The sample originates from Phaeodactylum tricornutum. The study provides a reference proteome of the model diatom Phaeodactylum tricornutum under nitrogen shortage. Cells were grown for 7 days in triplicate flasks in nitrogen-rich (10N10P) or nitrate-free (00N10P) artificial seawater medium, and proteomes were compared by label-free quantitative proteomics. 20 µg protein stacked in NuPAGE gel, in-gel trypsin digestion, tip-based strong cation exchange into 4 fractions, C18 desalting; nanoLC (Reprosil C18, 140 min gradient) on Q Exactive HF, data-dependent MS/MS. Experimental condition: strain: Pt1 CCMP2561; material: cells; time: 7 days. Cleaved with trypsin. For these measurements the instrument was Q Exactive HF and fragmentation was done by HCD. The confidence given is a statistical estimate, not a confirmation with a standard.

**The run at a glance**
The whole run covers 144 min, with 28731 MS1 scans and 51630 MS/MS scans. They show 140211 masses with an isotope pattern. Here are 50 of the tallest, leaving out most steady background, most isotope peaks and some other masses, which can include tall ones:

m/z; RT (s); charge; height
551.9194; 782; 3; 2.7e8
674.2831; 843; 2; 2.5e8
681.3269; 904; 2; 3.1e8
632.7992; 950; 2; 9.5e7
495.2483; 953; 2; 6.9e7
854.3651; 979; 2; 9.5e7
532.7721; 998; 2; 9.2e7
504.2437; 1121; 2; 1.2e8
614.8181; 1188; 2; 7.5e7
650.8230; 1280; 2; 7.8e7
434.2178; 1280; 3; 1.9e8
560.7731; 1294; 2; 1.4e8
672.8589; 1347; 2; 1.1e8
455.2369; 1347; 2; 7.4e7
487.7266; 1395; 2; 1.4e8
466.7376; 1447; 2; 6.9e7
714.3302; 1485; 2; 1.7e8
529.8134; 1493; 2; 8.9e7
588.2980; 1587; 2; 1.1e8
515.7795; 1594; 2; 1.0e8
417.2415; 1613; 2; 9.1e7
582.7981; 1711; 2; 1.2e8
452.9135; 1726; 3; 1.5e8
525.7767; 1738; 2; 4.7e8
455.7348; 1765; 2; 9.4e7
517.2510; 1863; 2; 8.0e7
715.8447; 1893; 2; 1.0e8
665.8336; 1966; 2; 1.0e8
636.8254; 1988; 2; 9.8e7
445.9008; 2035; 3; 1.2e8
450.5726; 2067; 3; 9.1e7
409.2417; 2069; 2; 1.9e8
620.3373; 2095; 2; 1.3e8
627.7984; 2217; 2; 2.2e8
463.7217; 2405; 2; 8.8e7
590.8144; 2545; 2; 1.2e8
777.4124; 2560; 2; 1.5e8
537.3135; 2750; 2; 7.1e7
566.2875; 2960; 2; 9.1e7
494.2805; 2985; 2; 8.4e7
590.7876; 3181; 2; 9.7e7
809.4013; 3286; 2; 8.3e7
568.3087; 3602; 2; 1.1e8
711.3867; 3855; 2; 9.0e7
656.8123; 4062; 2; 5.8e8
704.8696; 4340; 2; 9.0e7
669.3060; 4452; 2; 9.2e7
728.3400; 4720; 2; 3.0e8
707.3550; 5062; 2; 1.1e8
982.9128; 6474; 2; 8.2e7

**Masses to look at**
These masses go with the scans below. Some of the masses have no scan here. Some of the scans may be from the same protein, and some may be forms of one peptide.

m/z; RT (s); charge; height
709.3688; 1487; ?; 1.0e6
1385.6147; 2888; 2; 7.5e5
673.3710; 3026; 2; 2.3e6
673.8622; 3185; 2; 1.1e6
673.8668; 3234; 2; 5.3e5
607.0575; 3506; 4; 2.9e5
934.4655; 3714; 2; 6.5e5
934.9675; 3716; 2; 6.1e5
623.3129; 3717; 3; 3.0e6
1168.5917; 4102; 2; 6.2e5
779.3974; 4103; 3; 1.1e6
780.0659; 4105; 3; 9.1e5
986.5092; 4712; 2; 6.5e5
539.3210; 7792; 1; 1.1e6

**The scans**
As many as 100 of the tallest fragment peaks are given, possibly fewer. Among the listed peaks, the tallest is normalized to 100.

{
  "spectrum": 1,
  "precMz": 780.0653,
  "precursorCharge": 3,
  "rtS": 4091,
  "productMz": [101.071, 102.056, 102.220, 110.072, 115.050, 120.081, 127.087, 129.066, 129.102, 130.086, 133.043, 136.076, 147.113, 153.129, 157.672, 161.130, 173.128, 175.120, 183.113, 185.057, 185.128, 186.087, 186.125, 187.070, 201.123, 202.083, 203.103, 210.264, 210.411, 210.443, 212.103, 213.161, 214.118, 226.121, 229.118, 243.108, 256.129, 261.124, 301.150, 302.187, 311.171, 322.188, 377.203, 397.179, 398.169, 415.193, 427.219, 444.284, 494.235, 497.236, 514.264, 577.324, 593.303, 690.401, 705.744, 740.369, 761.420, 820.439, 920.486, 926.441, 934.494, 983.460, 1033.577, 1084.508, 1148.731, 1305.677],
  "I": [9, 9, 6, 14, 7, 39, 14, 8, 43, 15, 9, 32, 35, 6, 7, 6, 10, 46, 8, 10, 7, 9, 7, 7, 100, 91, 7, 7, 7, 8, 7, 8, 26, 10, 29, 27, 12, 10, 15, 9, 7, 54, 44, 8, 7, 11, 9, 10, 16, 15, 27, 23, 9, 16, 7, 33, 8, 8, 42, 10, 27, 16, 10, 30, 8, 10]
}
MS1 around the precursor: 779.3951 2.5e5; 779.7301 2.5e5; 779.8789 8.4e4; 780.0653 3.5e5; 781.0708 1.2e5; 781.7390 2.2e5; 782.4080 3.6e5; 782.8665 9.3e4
Proposed peptide: SNVNVFGANQSGQITEITVTEK with an M+2 precursor - very high, 98%
Source protein: Cytochrome f (petA, A0T0C9)
Fragment annotation:
  147.113 y_1
  377.203 y_3
  577.324 y_5
  690.401 y_6
  920.486 y_8
  1033.577 y_9
  1305.677 y_12
  202.083 b_2
  301.150 b_3
  415.193 b_4
  514.264 b_5
  129.102 y_1-H2O
  130.086 y_1-NH3
  185.057 b_2-NH3
  397.179 b_4-H2O
  398.169 b_4-NH3
  497.236 b_5-NH3
  243.108 internal GAN
  101.071 imm. Q
  102.056 imm. E
  120.081 imm. F

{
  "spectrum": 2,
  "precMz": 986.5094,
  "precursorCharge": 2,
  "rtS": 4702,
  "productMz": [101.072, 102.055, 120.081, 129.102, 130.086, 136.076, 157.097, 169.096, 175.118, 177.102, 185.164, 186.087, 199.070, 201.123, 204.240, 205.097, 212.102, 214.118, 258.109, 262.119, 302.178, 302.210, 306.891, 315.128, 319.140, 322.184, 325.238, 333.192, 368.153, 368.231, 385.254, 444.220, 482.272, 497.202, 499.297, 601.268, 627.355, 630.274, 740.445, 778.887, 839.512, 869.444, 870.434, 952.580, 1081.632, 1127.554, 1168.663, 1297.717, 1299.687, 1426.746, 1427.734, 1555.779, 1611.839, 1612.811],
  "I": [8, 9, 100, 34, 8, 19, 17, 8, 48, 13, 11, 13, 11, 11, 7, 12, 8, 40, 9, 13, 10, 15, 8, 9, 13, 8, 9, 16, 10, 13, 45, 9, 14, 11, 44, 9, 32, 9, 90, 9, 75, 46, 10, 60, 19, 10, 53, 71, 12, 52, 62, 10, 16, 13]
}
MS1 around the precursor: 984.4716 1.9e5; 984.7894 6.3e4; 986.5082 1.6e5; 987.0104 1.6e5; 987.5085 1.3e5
Proposed peptide: VGGFGQEESEIVLQNPIR - very high, 99%
Source protein: Cytochrome f (petA, A0T0C9)
Fragment annotation:
  175.118 y_1
  385.254 y_3
  499.297 y_4
  627.355 y_5
  740.445 y_6
  839.512 y_7
  952.580 y_8
  1081.632 y_9
  1168.663 y_10
  1297.717 y_11
  1426.746 y_12
  1611.839 y_14
  157.097 b_2
  214.118 b_3
  368.231 y_3-NH3
  482.272 y_4-NH3
  129.102 a_2
  177.102 internal GF-CO
  186.087 internal GQ
  205.097 internal GF
  212.102 internal NP
  258.109 internal QE
  262.119 internal GGF
  315.128 internal GQE
  319.140 internal GGFG
  101.072 imm. Q
  102.055 imm. E
  120.081 imm. F

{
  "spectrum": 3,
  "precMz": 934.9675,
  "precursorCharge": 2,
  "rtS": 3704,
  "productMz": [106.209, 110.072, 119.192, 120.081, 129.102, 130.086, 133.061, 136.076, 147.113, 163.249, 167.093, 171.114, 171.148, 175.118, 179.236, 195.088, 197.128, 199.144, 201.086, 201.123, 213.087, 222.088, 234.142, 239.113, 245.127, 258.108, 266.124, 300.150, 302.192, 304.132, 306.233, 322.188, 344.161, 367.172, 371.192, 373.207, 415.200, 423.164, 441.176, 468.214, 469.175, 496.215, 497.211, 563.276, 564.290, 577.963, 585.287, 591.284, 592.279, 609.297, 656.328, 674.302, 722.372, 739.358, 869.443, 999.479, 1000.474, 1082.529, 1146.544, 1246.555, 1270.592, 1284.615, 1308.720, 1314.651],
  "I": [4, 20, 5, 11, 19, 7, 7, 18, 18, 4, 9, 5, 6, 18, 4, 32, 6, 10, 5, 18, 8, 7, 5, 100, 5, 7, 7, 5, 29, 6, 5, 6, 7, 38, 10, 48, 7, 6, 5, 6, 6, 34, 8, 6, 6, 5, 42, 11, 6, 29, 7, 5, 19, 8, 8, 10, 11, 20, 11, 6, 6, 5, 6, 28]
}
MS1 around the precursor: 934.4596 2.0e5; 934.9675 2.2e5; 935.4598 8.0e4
Proposed peptide: THQELIFPVM(ox)APDPEK with an M+1 precursor - very high, 99%
Source protein: Cytochrome f (petA, A0T0C9)
Fragment annotation:
  147.113 y_1
  373.207 y_3
  585.287 y_5
  656.328 y_6
  999.479 y_9
  1146.544 y_10
  239.113 b_2
  367.172 b_3
  496.215 b_4
  609.297 b_5
  869.443 b_7
  129.102 y_1-H2O
  130.086 y_1-NH3
  1308.720 y_12-CH4SO
  591.284 b_5-H2O
  739.358 b_13-H2O²⁺
  197.128 internal PV
  213.087 internal PD
  245.127 internal FP
  258.108 internal QE
  266.124 internal HQ
  344.161 internal PVM(ox)
  371.192 internal QEL
  415.200 internal PVM(ox)A
  110.072 imm. H
  120.081 imm. F
  1000.474 y_9 isotope

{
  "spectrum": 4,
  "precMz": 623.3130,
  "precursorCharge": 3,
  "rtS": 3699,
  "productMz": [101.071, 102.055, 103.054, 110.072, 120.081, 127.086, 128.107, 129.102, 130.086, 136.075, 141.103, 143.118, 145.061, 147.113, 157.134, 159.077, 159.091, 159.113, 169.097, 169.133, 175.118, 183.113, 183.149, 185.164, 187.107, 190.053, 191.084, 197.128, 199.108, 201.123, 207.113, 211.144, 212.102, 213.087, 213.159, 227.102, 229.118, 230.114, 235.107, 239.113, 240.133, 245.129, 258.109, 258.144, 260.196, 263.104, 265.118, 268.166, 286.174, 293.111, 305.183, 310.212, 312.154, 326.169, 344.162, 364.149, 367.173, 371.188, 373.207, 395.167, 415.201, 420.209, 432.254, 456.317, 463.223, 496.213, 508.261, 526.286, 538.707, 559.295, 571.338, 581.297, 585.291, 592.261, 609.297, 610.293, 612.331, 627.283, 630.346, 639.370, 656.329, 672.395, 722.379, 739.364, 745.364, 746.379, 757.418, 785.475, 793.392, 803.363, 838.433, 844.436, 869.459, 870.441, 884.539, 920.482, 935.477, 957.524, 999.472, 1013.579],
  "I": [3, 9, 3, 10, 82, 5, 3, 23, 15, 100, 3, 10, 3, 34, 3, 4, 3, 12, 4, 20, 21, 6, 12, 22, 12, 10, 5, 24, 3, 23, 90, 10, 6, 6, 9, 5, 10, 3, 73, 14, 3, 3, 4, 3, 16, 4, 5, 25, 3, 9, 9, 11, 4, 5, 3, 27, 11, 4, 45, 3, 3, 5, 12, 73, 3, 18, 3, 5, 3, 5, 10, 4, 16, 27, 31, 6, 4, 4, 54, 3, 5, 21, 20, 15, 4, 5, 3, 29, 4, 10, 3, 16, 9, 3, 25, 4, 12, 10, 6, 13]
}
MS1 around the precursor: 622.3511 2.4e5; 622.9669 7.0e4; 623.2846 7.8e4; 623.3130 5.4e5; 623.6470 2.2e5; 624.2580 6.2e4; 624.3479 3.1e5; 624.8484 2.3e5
Proposed peptide: THQELIFPVM(ox)APDPEK - very high, 99%
Source protein: Cytochrome f (petA, A0T0C9)
Fragment annotation:
  147.113 y_1
  373.207 y_3
  187.107 y_3²⁺
  585.291 y_5
  656.329 y_6
  803.363 y_7
  999.472 y_9
  239.113 b_2
  367.173 b_3
  496.213 b_4
  609.297 b_5
  722.379 b_6
  869.459 b_7
  129.102 y_1-H2O
  130.086 y_1-NH3
  258.144 y_2-H2O
  838.433 y_8-CH4SO
  935.477 y_9-CH4SO
  592.261 b_5-NH3
  739.364 b_13-H2O²⁺
  344.162 internal PVM(ox)
  395.167 internal HQE
  415.201 internal PVM(ox)A
  627.283 internal PVM(ox)APD
  101.071 imm. Q
  102.055 imm. E
  110.072 imm. H
  120.081 imm. F

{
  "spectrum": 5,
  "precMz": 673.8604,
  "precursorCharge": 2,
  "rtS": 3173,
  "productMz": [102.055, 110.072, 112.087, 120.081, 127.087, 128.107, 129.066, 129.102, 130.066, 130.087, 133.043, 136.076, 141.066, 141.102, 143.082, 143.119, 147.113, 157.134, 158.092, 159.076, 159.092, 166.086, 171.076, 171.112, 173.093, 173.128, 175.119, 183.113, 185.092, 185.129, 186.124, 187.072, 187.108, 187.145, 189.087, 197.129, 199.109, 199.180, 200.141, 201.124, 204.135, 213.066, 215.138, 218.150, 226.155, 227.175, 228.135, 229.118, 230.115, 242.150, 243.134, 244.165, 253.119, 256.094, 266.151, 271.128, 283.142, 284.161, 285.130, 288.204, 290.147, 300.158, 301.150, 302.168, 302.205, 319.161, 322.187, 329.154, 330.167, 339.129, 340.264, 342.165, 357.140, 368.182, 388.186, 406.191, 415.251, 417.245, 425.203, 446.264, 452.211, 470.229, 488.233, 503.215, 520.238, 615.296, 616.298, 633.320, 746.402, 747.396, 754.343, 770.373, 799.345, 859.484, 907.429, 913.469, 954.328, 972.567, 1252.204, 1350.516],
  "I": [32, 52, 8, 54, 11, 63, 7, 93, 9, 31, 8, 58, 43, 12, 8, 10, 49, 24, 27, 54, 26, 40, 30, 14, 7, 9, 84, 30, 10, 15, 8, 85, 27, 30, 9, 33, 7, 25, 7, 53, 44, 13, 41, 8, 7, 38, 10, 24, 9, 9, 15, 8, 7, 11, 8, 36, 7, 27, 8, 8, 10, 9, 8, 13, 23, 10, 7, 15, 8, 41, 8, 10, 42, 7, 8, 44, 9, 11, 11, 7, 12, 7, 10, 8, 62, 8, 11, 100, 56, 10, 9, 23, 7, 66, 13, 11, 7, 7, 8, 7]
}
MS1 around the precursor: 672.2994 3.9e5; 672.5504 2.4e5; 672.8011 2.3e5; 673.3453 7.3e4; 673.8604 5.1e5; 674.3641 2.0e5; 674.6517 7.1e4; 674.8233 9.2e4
Proposed peptide: GESTILILNSN(deam)GK - very high, 99%
Source protein: Cytochrome f (petA, A0T0C9)
Fragment annotation:
  147.113 y_1
  204.135 y_2
  319.161 y_3
  406.191 y_4
  520.238 y_5
  633.320 y_6
  746.402 y_7
  859.484 y_8
  972.567 y_9
  187.072 b_2
  488.233 b_5
  129.102 y_1-H2O
  130.087 y_1-NH3
  186.124 y_2-H2O
  187.108 y_2-NH3
  301.150 y_3-H2O
  388.186 y_4-H2O
  503.215 y_5-NH3
  616.298 y_6-NH3
  256.094 b_3-H2O
  357.140 b_4-H2O
  470.229 b_5-H2O
  159.076 a_2
  284.161 internal STI-H2O
  302.168 internal STI
  102.055 imm. E

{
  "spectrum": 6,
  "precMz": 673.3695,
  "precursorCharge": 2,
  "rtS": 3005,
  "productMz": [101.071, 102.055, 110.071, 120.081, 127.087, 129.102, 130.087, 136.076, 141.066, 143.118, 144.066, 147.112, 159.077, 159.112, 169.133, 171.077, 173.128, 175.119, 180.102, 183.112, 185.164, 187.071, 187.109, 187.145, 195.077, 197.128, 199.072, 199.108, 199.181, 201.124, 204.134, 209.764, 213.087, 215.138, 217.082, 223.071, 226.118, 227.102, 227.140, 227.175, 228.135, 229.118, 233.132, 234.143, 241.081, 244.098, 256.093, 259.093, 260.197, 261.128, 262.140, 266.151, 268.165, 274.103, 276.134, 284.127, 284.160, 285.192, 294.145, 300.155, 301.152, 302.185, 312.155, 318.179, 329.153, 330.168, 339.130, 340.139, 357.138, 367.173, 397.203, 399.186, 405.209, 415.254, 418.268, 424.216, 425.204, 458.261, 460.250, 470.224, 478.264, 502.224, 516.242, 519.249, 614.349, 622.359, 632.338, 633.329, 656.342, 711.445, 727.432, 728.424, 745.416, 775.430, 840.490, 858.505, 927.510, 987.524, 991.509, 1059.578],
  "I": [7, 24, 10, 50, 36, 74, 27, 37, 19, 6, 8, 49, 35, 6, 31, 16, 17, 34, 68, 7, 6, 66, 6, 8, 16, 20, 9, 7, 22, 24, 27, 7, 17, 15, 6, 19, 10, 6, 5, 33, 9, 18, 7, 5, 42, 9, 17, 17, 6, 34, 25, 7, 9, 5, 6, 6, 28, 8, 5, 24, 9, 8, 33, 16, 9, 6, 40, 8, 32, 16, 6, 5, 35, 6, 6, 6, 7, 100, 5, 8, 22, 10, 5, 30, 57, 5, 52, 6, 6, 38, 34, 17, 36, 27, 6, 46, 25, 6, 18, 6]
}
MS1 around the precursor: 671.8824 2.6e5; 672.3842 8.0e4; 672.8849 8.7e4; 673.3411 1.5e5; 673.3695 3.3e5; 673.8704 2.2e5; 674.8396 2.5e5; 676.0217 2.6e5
Compared with scan 5, the neutral mass is about 0.98 Da lighter. Recurring here: scan 5's b_2, y_1 and y_2. Shifted by that mass: scan 5's y_3 to 318.179, y_4 to 405.209, y_5 to 519.249, y_6 to 632.338, y_7 to 745.416.
Proposed peptide: GESTILILNSNGK - very high, 99%
Source protein: Cytochrome f (petA, A0T0C9)
Fragment annotation:
  147.112 y_1
  204.134 y_2
  318.179 y_3
  405.209 y_4
  519.249 y_5
  632.338 y_6
  745.416 y_7
  858.505 y_8
  187.071 b_2
  274.103 b_3
  129.102 y_1-H2O
  130.087 y_1-NH3
  187.109 y_2-NH3
  301.152 y_3-NH3
  502.224 y_5-NH3
  840.490 y_8-H2O
  256.093 b_3-H2O
  357.138 b_4-H2O
  470.224 b_5-H2O
  159.077 a_2
  415.254 internal STIL
  102.055 imm. E

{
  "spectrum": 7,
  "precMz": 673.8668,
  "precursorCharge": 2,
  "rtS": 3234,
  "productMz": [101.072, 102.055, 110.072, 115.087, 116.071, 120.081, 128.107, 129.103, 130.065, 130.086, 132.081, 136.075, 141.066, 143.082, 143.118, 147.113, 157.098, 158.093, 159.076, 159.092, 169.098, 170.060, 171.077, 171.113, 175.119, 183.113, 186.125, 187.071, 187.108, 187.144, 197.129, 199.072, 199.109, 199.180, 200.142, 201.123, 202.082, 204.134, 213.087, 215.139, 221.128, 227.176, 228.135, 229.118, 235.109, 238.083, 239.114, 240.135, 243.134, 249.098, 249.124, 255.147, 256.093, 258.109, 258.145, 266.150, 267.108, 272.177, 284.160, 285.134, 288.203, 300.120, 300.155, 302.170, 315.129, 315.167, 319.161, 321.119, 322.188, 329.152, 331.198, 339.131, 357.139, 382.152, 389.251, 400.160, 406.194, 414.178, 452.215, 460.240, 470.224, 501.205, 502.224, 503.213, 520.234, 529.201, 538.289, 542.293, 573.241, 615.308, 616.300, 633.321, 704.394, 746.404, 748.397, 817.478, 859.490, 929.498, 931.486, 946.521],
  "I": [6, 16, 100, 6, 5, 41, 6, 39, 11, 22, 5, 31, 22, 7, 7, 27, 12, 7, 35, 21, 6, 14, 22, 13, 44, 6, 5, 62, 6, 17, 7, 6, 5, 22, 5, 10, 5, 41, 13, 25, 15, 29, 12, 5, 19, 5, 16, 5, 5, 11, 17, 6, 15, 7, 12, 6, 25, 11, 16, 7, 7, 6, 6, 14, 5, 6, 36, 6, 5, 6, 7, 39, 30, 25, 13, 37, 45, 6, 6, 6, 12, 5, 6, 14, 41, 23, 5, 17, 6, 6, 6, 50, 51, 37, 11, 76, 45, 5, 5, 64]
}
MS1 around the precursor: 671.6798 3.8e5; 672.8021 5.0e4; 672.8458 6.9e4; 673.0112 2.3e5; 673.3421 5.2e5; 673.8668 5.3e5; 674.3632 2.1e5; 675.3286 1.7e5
Same precursor as scan 5. The peaks in common include that scan's y_1, y_2, y_3, y_4, y_5, y_6, y_7 and y_8.
Proposed peptide: GESTILILNSN(deam)GK - high, 90%
Source protein: Cytochrome f (petA, A0T0C9)
Fragment annotation:
  147.113 y_1
  204.134 y_2
  319.161 y_3
  406.194 y_4
  520.234 y_5
  633.321 y_6
  746.404 y_7
  859.490 y_8
  187.071 b_2
  129.103 y_1-H2O
  130.086 y_1-NH3
  186.125 y_2-H2O
  187.108 y_2-NH3
  502.224 y_5-H2O
  503.213 y_5-NH3
  615.308 y_6-H2O
  616.300 y_6-NH3
  256.093 b_3-H2O
  357.139 b_4-H2O
  470.224 b_5-H2O
  159.076 a_2
  284.160 internal STI-H2O
  302.170 internal STI
  315.167 internal LNS
  102.055 imm. E

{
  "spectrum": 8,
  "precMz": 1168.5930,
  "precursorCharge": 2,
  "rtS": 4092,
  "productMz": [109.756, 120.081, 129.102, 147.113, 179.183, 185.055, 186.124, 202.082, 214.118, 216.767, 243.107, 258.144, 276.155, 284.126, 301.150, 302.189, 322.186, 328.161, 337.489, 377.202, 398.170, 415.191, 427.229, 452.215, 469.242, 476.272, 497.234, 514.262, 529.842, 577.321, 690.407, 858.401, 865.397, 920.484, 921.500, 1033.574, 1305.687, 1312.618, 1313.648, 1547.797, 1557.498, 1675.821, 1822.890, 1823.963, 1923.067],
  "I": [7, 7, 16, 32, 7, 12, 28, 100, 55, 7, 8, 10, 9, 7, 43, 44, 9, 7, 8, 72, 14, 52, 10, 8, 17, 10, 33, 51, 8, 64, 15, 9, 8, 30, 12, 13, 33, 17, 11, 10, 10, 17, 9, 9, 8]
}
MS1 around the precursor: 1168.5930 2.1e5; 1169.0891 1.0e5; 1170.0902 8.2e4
Proposed peptide: SNVNVFGANQSGQITEITVTEK - very high, 99%
Source protein: Cytochrome f (petA, A0T0C9)
Fragment annotation:
  147.113 y_1
  276.155 y_2
  377.202 y_3
  476.272 y_4
  577.321 y_5
  690.407 y_6
  920.484 y_8
  1033.574 y_9
  1305.687 y_12
  1547.797 y_14
  1822.890 y_17
  202.082 b_2
  301.150 b_3
  415.191 b_4
  514.262 b_5
  129.102 y_1-H2O
  258.144 y_2-H2O
  185.055 b_2-NH3
  284.126 b_3-NH3
  398.170 b_4-NH3
  497.234 b_5-NH3
  186.124 internal NV-CO
  214.118 internal NV
  243.107 internal NQ
  328.161 internal NVN
  427.229 internal NVNV
  120.081 imm. F

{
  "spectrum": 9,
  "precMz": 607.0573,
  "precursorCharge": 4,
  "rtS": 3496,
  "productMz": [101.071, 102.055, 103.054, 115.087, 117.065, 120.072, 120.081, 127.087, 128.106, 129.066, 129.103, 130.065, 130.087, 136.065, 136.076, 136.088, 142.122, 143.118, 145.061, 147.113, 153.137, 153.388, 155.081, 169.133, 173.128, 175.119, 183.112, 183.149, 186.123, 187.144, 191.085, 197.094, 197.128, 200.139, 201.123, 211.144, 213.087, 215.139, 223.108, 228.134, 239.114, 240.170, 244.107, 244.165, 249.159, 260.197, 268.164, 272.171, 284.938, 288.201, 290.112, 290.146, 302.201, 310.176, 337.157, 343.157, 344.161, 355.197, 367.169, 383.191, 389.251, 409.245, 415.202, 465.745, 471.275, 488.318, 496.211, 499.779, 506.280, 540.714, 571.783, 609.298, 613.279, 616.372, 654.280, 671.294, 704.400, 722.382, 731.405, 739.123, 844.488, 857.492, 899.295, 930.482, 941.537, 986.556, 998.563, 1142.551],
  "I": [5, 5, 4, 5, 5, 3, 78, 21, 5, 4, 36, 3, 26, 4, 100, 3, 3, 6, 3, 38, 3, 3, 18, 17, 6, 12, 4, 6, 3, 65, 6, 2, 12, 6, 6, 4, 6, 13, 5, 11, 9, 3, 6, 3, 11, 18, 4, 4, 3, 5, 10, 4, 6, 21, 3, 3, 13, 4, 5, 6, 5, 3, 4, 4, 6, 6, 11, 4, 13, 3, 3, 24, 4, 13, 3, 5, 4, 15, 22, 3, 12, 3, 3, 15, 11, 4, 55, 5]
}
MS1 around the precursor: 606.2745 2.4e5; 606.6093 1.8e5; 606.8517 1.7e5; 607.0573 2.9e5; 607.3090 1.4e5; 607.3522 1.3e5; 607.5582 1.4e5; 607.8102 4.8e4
Against scan 4, the neutral mass is about 557.28 Da heavier. The peaks in common include scan 4's b_2, b_3, b_4, b_5, b_6 and y_1. Moved by the same mass, divided by the ion's charge: scan 4's y_3 to 930.482 (y_8 here), y_3²⁺ to 465.745 (y_8²⁺ here), y_5 to 1142.551 (y_10 here).
Proposed peptide: THQELIFPVM(ox)APDPEKNSDIK - very high, 99%
Source protein: Cytochrome f (petA, A0T0C9)
Fragment annotation:
  147.113 y_1
  260.197 y_2
  704.400 y_6
  930.482 y_8
  465.745 y_8²⁺
  1142.551 y_10
  571.783 y_10²⁺
  239.114 b_2
  367.169 b_3
  496.211 b_4
  609.298 b_5
  722.382 b_6
  129.103 y_1-H2O
  130.087 y_1-NH3
  344.161 internal PVM(ox)
  355.197 internal PEK
  415.202 internal PVM(ox)A
  671.294 internal PEKNSD
  101.071 imm. Q
  102.055 imm. E
  120.081 imm. F

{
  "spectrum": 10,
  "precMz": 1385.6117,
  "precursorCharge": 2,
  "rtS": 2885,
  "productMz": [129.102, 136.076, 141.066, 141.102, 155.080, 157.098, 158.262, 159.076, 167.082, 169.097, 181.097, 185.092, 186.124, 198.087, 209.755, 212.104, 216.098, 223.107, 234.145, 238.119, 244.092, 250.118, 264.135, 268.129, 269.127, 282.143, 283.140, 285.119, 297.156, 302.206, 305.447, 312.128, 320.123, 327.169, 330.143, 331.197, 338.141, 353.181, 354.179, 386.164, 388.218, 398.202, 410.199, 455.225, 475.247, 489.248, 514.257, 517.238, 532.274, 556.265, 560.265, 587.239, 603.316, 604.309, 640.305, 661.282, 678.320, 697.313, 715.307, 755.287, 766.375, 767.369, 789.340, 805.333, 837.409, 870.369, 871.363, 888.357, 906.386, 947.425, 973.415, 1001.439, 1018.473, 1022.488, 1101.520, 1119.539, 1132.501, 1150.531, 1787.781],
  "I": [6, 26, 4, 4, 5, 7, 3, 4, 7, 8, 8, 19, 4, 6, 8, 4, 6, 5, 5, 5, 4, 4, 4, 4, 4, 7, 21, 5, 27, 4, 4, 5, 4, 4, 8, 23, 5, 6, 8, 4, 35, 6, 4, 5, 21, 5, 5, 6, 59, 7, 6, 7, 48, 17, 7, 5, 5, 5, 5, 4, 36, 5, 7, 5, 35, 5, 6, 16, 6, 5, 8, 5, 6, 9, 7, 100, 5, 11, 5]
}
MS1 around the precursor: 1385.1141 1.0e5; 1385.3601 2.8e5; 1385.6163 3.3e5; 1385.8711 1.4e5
Proposed peptide: no reliable match

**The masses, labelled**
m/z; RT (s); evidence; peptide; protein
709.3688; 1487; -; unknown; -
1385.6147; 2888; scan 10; unknown; -
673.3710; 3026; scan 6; GESTILILNSNGK; petA
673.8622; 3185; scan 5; GESTILILNSN(deam)GK; petA
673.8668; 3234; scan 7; GESTILILNSN(deam)GK; petA
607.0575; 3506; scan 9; THQELIFPVM(ox)APDPEKNSDIK; petA
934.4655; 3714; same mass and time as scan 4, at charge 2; THQELIFPVM(ox)APDPEK; petA
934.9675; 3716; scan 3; THQELIFPVM(ox)APDPEK with an M+1 precursor; petA
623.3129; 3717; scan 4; THQELIFPVM(ox)APDPEK; petA
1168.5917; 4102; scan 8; SNVNVFGANQSGQITEITVTEK; petA
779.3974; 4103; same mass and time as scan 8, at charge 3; SNVNVFGANQSGQITEITVTEK; petA
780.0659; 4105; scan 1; SNVNVFGANQSGQITEITVTEK with an M+2 precursor; petA
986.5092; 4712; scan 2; VGGFGQEESEIVLQNPIR; petA
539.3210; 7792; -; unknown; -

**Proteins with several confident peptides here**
- Scans 1, 2, 3, 4, 5, 6, 7, 8 and 9: 5 peptides of Cytochrome f (petA, A0T0C9). These scans cover residues 152-172, 196-230 and 262-279 of its 314 residues.